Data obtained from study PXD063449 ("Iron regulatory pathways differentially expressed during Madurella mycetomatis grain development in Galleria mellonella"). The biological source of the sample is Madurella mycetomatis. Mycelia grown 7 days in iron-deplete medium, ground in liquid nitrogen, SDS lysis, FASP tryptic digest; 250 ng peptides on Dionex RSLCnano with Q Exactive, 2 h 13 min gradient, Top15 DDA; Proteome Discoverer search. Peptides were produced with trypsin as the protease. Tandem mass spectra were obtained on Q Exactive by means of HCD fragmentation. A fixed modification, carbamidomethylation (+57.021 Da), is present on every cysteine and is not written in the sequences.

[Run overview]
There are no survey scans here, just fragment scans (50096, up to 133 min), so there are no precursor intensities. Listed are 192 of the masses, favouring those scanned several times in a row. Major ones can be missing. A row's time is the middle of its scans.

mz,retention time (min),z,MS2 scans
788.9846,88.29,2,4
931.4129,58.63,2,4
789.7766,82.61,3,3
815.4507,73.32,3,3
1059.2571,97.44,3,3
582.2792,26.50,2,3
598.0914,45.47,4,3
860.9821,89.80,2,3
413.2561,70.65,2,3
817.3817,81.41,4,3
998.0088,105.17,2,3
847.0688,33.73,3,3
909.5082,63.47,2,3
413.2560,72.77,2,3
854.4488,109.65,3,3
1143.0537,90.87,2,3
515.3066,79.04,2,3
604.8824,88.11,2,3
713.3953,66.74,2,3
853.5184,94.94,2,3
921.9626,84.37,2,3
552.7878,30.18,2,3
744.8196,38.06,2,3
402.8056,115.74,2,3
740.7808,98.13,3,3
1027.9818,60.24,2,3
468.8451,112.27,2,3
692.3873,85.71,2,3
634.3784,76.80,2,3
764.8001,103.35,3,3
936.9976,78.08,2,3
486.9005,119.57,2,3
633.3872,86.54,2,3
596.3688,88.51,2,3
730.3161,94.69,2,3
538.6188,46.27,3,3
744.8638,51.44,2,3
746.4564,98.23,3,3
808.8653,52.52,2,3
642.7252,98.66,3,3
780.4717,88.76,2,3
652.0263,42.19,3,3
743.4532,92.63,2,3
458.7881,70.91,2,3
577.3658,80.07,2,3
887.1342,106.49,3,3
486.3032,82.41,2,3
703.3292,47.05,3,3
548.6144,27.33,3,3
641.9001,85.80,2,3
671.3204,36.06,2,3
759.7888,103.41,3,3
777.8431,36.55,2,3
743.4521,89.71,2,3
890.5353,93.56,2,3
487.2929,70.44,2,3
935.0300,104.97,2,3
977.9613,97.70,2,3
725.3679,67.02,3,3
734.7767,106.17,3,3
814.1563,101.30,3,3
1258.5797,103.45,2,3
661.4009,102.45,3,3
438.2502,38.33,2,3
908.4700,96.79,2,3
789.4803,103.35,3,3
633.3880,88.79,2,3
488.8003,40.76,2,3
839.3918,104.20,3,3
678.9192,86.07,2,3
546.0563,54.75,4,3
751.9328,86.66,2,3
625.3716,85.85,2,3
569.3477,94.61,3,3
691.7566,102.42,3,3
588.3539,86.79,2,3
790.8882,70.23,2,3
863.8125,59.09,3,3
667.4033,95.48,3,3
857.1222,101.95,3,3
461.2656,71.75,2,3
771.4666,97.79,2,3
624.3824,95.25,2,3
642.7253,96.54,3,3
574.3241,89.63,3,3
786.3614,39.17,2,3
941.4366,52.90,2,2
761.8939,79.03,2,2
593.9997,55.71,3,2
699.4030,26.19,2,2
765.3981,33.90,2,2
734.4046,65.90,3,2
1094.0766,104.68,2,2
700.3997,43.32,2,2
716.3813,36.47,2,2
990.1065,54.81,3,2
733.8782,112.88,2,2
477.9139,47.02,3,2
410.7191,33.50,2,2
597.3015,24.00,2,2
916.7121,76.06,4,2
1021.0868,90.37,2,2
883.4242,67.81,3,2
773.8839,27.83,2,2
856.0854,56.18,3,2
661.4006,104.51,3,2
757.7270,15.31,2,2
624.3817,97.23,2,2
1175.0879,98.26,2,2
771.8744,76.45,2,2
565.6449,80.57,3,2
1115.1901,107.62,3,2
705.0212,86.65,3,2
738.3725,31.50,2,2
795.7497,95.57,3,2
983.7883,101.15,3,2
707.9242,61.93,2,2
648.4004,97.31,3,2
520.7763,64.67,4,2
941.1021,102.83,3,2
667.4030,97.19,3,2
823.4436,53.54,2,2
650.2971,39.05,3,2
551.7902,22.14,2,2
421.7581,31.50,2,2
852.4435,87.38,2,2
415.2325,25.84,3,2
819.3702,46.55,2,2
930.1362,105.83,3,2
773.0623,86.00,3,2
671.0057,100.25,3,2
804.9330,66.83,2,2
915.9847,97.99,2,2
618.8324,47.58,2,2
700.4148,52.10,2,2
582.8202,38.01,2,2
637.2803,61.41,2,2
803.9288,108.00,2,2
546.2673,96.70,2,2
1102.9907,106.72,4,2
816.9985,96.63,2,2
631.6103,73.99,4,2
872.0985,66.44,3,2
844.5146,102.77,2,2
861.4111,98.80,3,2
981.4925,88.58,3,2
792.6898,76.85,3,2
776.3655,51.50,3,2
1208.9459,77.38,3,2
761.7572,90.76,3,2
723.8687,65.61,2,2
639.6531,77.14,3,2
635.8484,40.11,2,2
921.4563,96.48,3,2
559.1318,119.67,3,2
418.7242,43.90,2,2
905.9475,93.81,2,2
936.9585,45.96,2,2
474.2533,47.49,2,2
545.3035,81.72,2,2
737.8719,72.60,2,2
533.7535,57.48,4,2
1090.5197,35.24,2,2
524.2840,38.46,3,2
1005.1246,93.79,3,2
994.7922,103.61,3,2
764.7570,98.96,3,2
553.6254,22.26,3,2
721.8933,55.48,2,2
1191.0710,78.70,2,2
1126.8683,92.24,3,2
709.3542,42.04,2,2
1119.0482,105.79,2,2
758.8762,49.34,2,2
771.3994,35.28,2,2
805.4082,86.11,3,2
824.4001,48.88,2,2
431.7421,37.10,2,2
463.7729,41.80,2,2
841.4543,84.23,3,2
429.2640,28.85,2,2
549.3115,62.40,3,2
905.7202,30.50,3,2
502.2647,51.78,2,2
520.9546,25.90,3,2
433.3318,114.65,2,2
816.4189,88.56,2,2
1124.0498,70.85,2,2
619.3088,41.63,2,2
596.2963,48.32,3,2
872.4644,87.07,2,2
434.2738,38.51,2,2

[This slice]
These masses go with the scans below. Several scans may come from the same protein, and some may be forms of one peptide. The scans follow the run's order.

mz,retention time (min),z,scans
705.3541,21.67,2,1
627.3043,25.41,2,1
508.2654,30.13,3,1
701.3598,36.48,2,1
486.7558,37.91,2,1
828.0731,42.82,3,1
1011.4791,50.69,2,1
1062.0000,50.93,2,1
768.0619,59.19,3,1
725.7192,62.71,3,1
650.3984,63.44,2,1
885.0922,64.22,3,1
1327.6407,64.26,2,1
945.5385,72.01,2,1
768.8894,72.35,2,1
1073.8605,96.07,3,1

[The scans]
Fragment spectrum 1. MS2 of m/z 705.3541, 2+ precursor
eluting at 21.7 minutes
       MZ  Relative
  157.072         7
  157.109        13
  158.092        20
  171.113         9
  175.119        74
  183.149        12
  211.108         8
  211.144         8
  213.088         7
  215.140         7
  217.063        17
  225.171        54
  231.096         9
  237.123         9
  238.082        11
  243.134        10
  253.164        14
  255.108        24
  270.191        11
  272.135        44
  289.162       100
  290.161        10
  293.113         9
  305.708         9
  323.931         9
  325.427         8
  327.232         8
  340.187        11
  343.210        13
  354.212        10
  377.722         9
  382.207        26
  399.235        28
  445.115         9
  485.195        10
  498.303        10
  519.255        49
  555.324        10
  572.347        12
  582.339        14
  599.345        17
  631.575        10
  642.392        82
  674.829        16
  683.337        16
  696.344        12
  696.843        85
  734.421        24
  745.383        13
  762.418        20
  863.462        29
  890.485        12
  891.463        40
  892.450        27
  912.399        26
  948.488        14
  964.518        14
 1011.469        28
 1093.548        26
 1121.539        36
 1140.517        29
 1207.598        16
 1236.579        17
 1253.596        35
Call: RLEVTYETENR [0.99]
Protein: Probable alpha/beta-glucosidase agdC (MMYC01_206961, A0A175VXC6)
Peak annotations: 157.109 [y1-H2O], 158.092 [y1-NH3], 175.119 [y1], 213.088 [internal ET-H2O], 215.140 [internal LE-CO], 231.096 [internal ET], 243.134 [internal LE], 253.164 [b2-NH3], 270.191 [b2], 272.135 [y2-NH3], 289.162 [y2], 293.113 [internal YE], 382.207 [b3-NH3], 399.235 [b3], 498.303 [b4], 519.255 [y4], 599.345 [b5], 696.344 [parent-H2O++], 696.843 [parent-NH3++], 734.421 [a6], 745.383 [b6-NH3], 762.418 [b6], 863.462 [a7], 891.463 [b7], 912.399 [y7], 1011.469 [y8], 1093.548 [a9], 1121.539 [b9], 1140.517 [y9], 1236.579 [y10-NH3], 1253.596 [y10]

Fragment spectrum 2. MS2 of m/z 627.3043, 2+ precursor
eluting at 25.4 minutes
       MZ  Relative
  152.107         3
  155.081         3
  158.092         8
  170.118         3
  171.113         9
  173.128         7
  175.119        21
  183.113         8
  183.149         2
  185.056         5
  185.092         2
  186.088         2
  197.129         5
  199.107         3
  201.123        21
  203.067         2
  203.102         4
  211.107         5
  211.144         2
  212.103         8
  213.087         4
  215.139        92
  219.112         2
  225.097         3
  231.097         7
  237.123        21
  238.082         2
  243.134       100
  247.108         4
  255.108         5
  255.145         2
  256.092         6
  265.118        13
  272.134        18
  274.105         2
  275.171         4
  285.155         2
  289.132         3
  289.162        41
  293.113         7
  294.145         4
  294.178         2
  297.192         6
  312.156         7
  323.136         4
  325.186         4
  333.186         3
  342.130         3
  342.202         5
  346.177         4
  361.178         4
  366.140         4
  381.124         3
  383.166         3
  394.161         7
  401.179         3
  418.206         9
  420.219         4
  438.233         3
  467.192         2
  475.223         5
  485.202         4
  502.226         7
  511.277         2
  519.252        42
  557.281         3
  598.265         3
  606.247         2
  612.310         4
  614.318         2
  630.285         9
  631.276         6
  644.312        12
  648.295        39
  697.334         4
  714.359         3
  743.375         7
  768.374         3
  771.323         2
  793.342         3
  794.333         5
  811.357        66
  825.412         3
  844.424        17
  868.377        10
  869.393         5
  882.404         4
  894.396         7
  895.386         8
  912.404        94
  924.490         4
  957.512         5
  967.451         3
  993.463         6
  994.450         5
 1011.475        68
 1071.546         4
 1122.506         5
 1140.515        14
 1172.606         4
Relative to scan 1, the neutral mass is about 156.10 Da lighter. Shared peaks include that scan's y1, y2, y4, y7, y8 and y9. Moved by the same mass: scan 1's b3 to 243.134 (b2 here), b4 to 342.202 (b3 here).
Call: LEVTYETENR [0.99]
Protein: Probable alpha/beta-glucosidase agdC (MMYC01_206961, A0A175VXC6)
Peak annotations: 158.092 [y1-NH3], 173.128 [internal VT-CO], 175.119 [y1], 183.113 [internal VT-H2O], 201.123 [internal VT], 203.102 [internal ET-CO], 213.087 [internal ET-H2O], 215.139 [a2], 231.097 [internal ET], 237.123 [internal TY-CO], 243.134 [b2], 247.108 [internal TY-H2O], 265.118 [internal TY], 272.134 [y2-NH3], 289.162 [y2], 293.113 [internal YE], 342.202 [b3], 394.161 [internal TYE], 401.179 [y3-NH3], 418.206 [y3], 502.226 [y4-NH3], 519.252 [y4], 630.285 [y5-H2O], 648.295 [y5], 793.342 [y6-H2O], 794.333 [y6-NH3], 811.357 [y6], 894.396 [y7-H2O], 895.386 [y7-NH3], 912.404 [y7], 993.463 [y8-H2O], 994.450 [y8-NH3], 1011.475 [y8], 1122.506 [y9-H2O], 1140.515 [y9]

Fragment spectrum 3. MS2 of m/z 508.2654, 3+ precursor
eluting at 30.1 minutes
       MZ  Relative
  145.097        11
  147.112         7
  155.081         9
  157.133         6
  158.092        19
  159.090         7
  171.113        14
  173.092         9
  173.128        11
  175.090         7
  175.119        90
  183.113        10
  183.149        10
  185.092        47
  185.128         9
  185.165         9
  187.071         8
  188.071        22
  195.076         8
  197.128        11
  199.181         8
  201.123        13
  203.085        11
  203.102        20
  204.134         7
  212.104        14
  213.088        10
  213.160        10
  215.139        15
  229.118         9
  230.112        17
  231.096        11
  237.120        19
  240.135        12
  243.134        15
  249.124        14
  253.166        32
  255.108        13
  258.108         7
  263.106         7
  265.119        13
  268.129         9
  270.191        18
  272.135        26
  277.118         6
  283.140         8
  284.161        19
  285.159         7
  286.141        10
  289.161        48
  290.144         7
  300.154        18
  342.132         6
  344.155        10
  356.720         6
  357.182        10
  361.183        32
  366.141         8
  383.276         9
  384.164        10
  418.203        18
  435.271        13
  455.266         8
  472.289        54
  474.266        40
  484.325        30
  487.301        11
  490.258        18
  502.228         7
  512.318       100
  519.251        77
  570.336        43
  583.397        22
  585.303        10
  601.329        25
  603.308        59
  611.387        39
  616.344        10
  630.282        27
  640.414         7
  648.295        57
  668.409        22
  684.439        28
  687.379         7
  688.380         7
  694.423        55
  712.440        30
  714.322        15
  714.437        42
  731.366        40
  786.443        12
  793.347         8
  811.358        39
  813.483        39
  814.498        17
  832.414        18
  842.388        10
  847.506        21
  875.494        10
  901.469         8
Compared with scan 1, this peptide measures about 113.08 Da heavier. The peaks in common include that scan's y1, y2 and y4. Shifted by that mass: scan 1's b2 to 383.276 (b3 here), b3 to 512.318 (b4 here), b4 to 611.387 (b5 here), b5 to 712.440 (b6 here), b6 to 875.494 (b7 here).
Call: LRLEVTYETENR [0.99]
Protein: Probable alpha/beta-glucosidase agdC (MMYC01_206961, A0A175VXC6)
Peak annotations: 158.092 [y1-NH3], 175.119 [y1], 253.166 [b2-NH3], 270.191 [b2], 272.135 [y2-NH3], 289.161 [y2], 356.720 [b6++], 383.276 [b3], 418.203 [y3], 484.325 [a4], 502.228 [y4-NH3], 512.318 [b4], 519.251 [y4], 611.387 [b5], 630.282 [y5-H2O], 648.295 [y5], 684.439 [a6], 694.423 [b6-H2O], 712.440 [b6], 793.347 [y6-H2O], 811.358 [y6], 847.506 [a7], 875.494 [b7]

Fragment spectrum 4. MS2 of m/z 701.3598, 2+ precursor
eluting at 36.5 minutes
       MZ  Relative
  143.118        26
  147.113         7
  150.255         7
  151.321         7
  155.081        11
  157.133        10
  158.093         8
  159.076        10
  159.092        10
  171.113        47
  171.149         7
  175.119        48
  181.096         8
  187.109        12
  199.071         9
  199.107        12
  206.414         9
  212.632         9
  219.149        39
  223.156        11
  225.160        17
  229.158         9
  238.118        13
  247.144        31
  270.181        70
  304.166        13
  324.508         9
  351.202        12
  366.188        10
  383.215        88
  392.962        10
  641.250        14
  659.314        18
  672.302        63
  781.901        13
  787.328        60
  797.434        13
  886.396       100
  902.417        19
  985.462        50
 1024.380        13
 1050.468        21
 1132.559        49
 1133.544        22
Call: GLVFVVDSSDHAR [0.99]
Protein: ADP-ribosylation factor 6 (MMYC01_207415, A0A175VXQ4)
Peak annotations: 143.118 [a2], 158.093 [y1-NH3], 171.113 [b2], 175.119 [y1], 219.149 [internal VF-CO], 247.144 [internal VF], 270.181 [b3], 366.188 [y3-NH3], 383.215 [y3], 672.302 [y6], 787.328 [y7], 886.396 [y8], 985.462 [y9]

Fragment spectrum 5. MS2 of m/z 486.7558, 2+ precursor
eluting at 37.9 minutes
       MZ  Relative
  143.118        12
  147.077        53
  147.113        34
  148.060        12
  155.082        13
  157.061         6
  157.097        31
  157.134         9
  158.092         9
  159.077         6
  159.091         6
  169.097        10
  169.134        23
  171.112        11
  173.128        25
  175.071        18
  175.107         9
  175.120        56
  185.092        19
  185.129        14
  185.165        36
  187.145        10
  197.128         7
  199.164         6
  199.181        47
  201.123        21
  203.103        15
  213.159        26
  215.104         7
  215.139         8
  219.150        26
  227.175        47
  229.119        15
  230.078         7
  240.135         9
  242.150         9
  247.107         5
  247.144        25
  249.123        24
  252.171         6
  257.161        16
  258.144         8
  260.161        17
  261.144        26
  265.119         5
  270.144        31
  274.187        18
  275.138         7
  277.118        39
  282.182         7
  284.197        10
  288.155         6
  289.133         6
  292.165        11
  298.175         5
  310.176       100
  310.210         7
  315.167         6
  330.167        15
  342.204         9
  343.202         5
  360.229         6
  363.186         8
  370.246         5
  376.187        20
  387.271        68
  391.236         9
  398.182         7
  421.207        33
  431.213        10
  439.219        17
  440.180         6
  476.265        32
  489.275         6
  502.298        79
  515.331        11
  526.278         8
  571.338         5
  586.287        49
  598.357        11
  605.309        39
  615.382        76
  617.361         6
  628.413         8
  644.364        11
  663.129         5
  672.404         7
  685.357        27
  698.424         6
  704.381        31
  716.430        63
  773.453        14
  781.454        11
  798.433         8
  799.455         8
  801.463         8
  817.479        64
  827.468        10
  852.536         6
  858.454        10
Call: SSLVFEYK [0.99]
Protein: Probable alpha/beta-glucosidase agdC (MMYC01_206961, A0A175VXC6)
Peak annotations: 147.077 [a2], 147.113 [y1], 157.061 [b2-H2O], 175.071 [b2], 260.161 [a3], 270.144 [b3-H2O], 288.155 [b3], 292.165 [y2-H2O], 310.176 [y2], 360.229 [internal LVF], 376.187 [internal VFE], 421.207 [y3-H2O], 439.219 [y3], 440.180 [internal FEY], 586.287 [y4], 685.357 [y5], 798.433 [y6]

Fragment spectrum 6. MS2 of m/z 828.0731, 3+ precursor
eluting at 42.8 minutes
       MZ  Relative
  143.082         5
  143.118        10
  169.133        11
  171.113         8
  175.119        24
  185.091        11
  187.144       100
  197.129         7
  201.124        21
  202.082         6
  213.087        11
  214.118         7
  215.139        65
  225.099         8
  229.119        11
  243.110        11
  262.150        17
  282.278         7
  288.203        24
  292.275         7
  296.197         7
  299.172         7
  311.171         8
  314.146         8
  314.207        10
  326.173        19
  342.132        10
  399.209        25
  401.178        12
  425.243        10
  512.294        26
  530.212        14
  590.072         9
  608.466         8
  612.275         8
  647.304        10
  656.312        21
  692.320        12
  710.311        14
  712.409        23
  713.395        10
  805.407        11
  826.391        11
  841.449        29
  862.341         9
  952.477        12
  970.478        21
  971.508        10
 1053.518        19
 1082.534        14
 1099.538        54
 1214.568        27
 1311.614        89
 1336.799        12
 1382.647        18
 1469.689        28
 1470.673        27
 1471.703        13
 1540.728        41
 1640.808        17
Call: TLVESNQAVASAPDEEESILHSR [0.99]
Protein: Ribosomal RNA-processing protein 12 (MMYC01_201409, A0A175WE88)
Peak annotations: 143.118 [internal AV-CO], 171.113 [internal AV], 175.119 [y1], 185.091 [internal PD-CO], 187.144 [a2], 197.129 [b2-H2O], 201.124 [internal SI], 202.082 [internal SN], 213.087 [internal PD], 215.139 [b2], 225.099 [internal HS], 229.119 [internal VE], 243.110 [internal NQ], 262.150 [y2], 296.197 [b3-H2O], 299.172 [internal QAV], 314.146 [internal NQA], 314.207 [b3], 342.132 [internal PDE], 399.209 [y3], 401.178 [internal SNQA], 425.243 [b4-H2O], 512.294 [y4], 647.304 [y11-H2O++], 656.312 [y11++], 712.409 [y6], 826.391 [b8-NH3], 841.449 [y7], 952.477 [y8-H2O], 1099.538 [y9], 1214.568 [y10], 1311.614 [y11], 1382.647 [y12], 1469.689 [y13], 1540.728 [y14]

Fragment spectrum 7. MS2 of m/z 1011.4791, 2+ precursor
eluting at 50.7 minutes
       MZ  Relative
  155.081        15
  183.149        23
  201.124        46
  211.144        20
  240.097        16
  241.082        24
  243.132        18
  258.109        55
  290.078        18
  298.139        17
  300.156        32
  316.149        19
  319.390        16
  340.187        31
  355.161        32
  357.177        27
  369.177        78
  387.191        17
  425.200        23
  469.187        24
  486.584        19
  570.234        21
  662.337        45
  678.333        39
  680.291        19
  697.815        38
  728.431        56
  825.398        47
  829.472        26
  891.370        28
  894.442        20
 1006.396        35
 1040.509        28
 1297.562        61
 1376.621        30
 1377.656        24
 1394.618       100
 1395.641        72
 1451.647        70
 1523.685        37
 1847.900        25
Call: ADLSLAGPPCNTYGTDLEK [0.90]
Protein: Probable alpha/beta-glucosidase agdC (MMYC01_206961, A0A175VXC6)
Peak annotations: 298.139 [internal DLS-H2O], 300.156 [b3], 316.149 [internal DLS], 369.177 [b4-H2O], 387.191 [b4], 469.187 [internal PPCN], 570.234 [internal PPCNT], 662.337 [y6], 697.815 [y12++], 825.398 [y7], 1297.562 [y11], 1376.621 [y12-H2O], 1394.618 [y12], 1451.647 [y13]

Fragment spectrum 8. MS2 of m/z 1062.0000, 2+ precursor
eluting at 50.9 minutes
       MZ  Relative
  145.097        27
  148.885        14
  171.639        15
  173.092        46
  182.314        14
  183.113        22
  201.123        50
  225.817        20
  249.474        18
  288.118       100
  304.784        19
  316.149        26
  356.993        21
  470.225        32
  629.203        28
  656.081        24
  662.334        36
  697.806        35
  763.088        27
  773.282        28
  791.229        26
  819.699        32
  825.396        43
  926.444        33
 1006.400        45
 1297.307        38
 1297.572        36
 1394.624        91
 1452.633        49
Relative to scan 7, the neutral mass is about 101.04 Da heavier. Shared peaks include that scan's y6, y7, y11 and y12.
Call: TADLSLAGPPCNTYGTDLEK [0.90]
Protein: Probable alpha/beta-glucosidase agdC (MMYC01_206961, A0A175VXC6)
Peak annotations: 145.097 [a2], 173.092 [b2], 183.113 [internal LS-H2O], 201.123 [internal LS], 288.118 [b3], 316.149 [internal DLS], 470.225 [b5-H2O], 662.334 [y6], 825.396 [y7], 926.444 [y8], 1297.572 [y11], 1394.624 [y12]

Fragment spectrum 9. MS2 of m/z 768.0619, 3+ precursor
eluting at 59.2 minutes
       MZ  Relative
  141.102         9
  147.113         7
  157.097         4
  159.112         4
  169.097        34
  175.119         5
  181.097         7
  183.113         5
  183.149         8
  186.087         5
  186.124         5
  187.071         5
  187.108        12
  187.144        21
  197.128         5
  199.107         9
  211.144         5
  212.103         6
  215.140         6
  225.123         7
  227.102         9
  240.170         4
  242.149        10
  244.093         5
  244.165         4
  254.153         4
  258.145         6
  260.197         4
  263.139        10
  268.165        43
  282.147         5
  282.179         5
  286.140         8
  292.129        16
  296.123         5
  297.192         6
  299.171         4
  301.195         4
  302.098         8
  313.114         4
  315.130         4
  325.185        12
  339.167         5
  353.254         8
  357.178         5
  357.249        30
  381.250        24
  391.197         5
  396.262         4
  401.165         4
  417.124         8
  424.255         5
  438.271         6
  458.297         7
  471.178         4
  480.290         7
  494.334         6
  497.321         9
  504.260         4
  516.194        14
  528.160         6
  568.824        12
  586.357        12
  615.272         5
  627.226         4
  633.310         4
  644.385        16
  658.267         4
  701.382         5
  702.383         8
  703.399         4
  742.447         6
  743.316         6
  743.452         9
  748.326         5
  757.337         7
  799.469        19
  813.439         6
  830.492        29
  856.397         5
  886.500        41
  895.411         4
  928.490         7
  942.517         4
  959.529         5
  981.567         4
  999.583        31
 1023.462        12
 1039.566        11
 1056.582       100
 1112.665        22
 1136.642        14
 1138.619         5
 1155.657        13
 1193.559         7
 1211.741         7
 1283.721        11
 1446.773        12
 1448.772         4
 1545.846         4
Call: IQDADDVVYQVPESVFPRPK [0.99]
Protein: Probable alpha/beta-glucosidase agdC (MMYC01_206961, A0A175VXC6)
Peak annotations: 147.113 [y1], 225.123 [b2-NH3], 242.149 [b2], 244.165 [y2], 302.098 [internal DAD], 315.130 [internal QDA], 325.185 [internal QVP], 339.167 [b3-H2O], 357.178 [b3], 391.197 [internal VYQ], 401.165 [internal ADDV], 417.124 [internal DADD], 480.290 [y4-NH3], 497.321 [y4], 644.385 [y5], 658.267 [b6], 743.452 [y6], 757.337 [b7], 830.492 [y7], 856.397 [b8], 942.517 [y8-NH3], 959.529 [y8], 1039.566 [y9-NH3], 1056.582 [y9], 1138.619 [y10-NH3], 1155.657 [y10], 1283.721 [y11], 1446.773 [y12], 1545.846 [y13]

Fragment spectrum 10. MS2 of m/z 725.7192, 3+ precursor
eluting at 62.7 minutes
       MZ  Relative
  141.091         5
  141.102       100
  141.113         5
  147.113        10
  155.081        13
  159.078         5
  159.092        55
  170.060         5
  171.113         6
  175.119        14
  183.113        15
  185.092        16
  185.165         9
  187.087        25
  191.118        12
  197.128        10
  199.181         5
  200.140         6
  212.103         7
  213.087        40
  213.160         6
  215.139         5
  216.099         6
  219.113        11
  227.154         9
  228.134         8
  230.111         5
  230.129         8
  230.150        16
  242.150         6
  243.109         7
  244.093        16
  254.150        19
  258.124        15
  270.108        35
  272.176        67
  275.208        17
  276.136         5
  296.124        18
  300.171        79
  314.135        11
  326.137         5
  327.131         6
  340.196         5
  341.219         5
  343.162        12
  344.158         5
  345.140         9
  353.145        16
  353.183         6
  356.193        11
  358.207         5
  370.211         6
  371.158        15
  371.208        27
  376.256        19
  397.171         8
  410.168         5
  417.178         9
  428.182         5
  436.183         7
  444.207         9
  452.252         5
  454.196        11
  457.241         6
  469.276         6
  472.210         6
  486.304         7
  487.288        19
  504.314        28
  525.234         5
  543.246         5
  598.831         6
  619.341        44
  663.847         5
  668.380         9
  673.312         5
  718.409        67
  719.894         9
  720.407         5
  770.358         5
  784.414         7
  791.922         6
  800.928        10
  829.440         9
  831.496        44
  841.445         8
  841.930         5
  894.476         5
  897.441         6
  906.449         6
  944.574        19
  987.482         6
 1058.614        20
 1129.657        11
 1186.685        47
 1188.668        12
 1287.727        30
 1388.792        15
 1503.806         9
Call: no confident match

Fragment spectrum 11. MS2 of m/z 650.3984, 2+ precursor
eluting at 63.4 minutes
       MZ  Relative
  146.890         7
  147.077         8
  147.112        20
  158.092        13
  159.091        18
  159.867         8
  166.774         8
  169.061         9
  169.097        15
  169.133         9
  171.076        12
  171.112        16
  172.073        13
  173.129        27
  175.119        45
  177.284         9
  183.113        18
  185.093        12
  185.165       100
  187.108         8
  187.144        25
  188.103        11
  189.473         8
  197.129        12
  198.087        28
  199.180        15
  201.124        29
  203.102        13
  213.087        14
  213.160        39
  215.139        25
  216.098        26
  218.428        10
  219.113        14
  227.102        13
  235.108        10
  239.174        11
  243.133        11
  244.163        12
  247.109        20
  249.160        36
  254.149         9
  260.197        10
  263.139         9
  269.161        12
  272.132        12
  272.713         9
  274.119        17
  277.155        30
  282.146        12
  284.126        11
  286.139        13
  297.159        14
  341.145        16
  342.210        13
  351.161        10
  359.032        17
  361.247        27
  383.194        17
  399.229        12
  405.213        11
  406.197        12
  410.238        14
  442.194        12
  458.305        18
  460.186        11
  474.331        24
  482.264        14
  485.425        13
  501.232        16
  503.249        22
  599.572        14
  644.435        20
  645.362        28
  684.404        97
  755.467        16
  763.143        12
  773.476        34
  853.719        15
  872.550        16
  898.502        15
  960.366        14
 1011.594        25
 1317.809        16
Call: LVNTVEGLLTIK [0.99]
Protein: Ribosomal RNA-processing protein 12 (MMYC01_201409, A0A175WE88)
Peak annotations: 147.112 [y1], 185.165 [a2], 213.160 [b2], 260.197 [y2], 286.139 [internal VEG], 361.247 [y3], 410.238 [b4-H2O], 474.331 [y4], 644.435 [y6], 755.467 [y7-H2O], 773.476 [y7], 872.550 [y8]

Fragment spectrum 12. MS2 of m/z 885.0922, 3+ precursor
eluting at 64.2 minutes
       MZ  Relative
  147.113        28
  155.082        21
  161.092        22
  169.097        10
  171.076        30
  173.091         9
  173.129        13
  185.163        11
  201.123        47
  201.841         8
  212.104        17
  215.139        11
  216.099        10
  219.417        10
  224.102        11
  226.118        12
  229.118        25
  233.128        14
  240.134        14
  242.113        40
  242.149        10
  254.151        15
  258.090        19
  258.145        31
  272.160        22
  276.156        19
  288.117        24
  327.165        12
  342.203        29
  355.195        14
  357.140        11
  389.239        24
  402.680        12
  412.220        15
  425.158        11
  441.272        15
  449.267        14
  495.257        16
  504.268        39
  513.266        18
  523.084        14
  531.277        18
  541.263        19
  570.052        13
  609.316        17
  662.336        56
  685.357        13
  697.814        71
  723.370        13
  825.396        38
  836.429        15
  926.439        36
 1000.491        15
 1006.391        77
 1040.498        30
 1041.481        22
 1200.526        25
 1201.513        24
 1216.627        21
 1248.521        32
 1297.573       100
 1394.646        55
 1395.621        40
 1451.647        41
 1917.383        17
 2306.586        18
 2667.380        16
Against scan 8, this peptide measures about 530.27 Da heavier. Recurring here: scan 8's y6, y7, y8 and y11.
Call: TSATGLTADLSLAGPPCNTYGTDLEK [0.99]
Protein: Probable alpha/beta-glucosidase agdC (MMYC01_206961, A0A175VXC6)
Peak annotations: 147.113 [y1], 155.082 [internal GP], 161.092 [a2], 171.076 [b2-H2O], 173.091 [internal AT], 173.129 [internal LS-CO], 201.123 [internal LS], 215.139 [internal LT], 216.099 [internal NT], 226.118 [internal AGP], 229.118 [internal DL], 242.113 [b3-H2O], 242.149 [internal LAG], 254.151 [internal TGL-H2O], 258.090 [internal PC], 258.145 [y2-H2O], 272.160 [internal TGL], 276.156 [y2], 288.117 [internal TAD], 389.239 [y3], 504.268 [y4], 513.266 [b6-H2O], 531.277 [b6], 662.336 [y6], 685.357 [b8-H2O], 697.814 [y12++], 825.396 [y7], 926.439 [y8], 1000.491 [b11-H2O], 1040.498 [y9], 1200.526 [y10], 1297.573 [y11], 1451.647 [y13]

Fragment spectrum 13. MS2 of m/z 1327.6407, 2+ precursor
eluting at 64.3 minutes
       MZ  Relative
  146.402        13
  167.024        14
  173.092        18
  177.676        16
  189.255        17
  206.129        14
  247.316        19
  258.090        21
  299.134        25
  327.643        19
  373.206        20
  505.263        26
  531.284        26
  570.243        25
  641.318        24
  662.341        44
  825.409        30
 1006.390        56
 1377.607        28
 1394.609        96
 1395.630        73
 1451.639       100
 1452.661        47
Call: TSATGLTADLSLAGPPCNTYGTDLEK at M+1 [0.55]
Protein: Probable alpha/beta-glucosidase agdC (MMYC01_206961, A0A175VXC6), if the peptide is right
Peak annotations: 173.092 [internal AT], 531.284 [b6], 570.243 [internal PPCNT], 662.341 [y6], 825.409 [y7], 1377.607 [y12-NH3], 1394.609 [y12], 1451.639 [y13]

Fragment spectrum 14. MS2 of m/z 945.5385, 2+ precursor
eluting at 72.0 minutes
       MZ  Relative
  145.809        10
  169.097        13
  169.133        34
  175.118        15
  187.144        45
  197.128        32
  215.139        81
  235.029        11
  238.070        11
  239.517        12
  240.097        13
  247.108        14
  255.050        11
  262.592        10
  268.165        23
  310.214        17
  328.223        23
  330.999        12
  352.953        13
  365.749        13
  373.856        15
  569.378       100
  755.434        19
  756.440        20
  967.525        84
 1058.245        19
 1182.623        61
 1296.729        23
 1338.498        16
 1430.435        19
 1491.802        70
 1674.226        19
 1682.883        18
Call: TLLAPVLSQPDADAPLIR [0.90]
Protein: Ribosomal RNA-processing protein 12 (MMYC01_201409, A0A175WE88)
Peak annotations: 169.097 [internal AP], 175.118 [y1], 187.144 [a2], 197.128 [b2-H2O], 215.139 [b2], 268.165 [internal APV], 310.214 [b3-H2O], 328.223 [b3], 569.378 [y5], 755.434 [y7], 967.525 [y9], 1182.623 [y11], 1491.802 [y14]

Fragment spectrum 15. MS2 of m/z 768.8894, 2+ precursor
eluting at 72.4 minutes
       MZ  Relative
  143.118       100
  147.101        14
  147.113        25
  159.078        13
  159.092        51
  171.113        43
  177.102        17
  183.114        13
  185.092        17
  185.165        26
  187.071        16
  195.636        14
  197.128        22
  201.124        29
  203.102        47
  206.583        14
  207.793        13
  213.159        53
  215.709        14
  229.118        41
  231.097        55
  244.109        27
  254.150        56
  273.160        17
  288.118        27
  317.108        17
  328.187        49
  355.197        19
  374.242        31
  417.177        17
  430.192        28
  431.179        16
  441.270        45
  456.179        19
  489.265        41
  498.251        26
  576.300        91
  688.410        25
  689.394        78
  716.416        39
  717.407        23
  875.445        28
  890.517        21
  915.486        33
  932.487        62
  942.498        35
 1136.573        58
Call: GLTEGFGWLSDNIK [0.99]
Protein: ADP-ribosylation factor 6 (MMYC01_207415, A0A175VXQ4)
Peak annotations: 143.118 [a2], 147.113 [y1], 159.078 [internal EG-CO], 159.092 [W immonium], 171.113 [b2], 183.114 [internal LS-H2O], 187.071 [internal EG], 201.124 [internal LS], 203.102 [internal TE-CO], 231.097 [internal TE], 244.109 [internal GW], 254.150 [b3-H2O], 288.118 [internal TEG], 317.108 [internal SDN], 374.242 [y3], 430.192 [internal LSDN], 489.265 [y4], 576.300 [y5], 689.394 [y6], 875.445 [y7], 932.487 [y8], 1136.573 [y10]

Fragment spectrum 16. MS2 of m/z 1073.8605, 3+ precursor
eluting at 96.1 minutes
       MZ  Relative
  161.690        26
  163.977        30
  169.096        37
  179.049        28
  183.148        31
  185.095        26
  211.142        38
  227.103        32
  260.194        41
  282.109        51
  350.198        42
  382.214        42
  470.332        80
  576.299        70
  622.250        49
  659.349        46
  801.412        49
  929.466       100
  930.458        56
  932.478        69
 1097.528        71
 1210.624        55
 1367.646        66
Call: DRPWFVQPAIATDGEGLTEGFGWLSDNIK [0.90]
Protein: ADP-ribosylation factor 6 (MMYC01_207415, A0A175VXQ4)
Peak annotations: 169.096 [internal PA], 185.095 [b3++], 260.194 [y2], 576.299 [y5], 801.412 [b6], 929.466 [b7], 932.478 [y8], 1097.528 [y21++], 1210.624 [b10]

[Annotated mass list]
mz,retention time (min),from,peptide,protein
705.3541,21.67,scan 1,RLEVTYETENR,Probable alpha/beta-glucosidase agdC (A0A175VXC6)
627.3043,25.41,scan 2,LEVTYETENR,Probable alpha/beta-glucosidase agdC (A0A175VXC6)
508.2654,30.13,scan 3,LRLEVTYETENR,Probable alpha/beta-glucosidase agdC (A0A175VXC6)
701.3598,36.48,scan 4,GLVFVVDSSDHAR,ADP-ribosylation factor 6 (A0A175VXQ4)
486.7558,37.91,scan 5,SSLVFEYK,Probable alpha/beta-glucosidase agdC (A0A175VXC6)
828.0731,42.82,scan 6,TLVESNQAVASAPDEEESILHSR,Ribosomal RNA-processing protein 12 (A0A175WE88)
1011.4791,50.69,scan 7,ADLSLAGPPCNTYGTDLEK,Probable alpha/beta-glucosidase agdC (A0A175VXC6)
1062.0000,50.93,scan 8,TADLSLAGPPCNTYGTDLEK,Probable alpha/beta-glucosidase agdC (A0A175VXC6)
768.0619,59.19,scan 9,IQDADDVVYQVPESVFPRPK,Probable alpha/beta-glucosidase agdC (A0A175VXC6)
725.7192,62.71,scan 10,not assigned,-
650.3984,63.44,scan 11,LVNTVEGLLTIK,Ribosomal RNA-processing protein 12 (A0A175WE88)
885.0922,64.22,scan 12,TSATGLTADLSLAGPPCNTYGTDLEK,Probable alpha/beta-glucosidase agdC (A0A175VXC6)
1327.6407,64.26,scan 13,TSATGLTADLSLAGPPCNTYGTDLEK at M+1 (uncertain),"Probable alpha/beta-glucosidase agdC (A0A175VXC6), if the peptide is right"
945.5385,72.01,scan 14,TLLAPVLSQPDADAPLIR,Ribosomal RNA-processing protein 12 (A0A175WE88)
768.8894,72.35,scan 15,GLTEGFGWLSDNIK,ADP-ribosylation factor 6 (A0A175VXQ4)
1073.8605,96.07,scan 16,DRPWFVQPAIATDGEGLTEGFGWLSDNIK,ADP-ribosylation factor 6 (A0A175VXQ4)

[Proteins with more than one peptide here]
- Scans 1, 2, 3, 5, 7, 8, 9 and 12: 8 peptides of Probable alpha/beta-glucosidase agdC (MMYC01_206961, A0A175VXC6). These scans cover residues 41-78, 83-102 and 111-118 of its 889 residues. Scan 13 may belong here too.
- Scans 4, 15 and 16: 3 peptides of ADP-ribosylation factor 6 (MMYC01_207415, A0A175VXQ4). These scans cover residues 89-101 and 152-180 of its 188 residues.
- Scans 6, 11 and 14: 3 peptides of Ribosomal RNA-processing protein 12 (MMYC01_201409, A0A175WE88). These scans cover residues 89-106, 376-387 and 572-594 of its 1254 residues.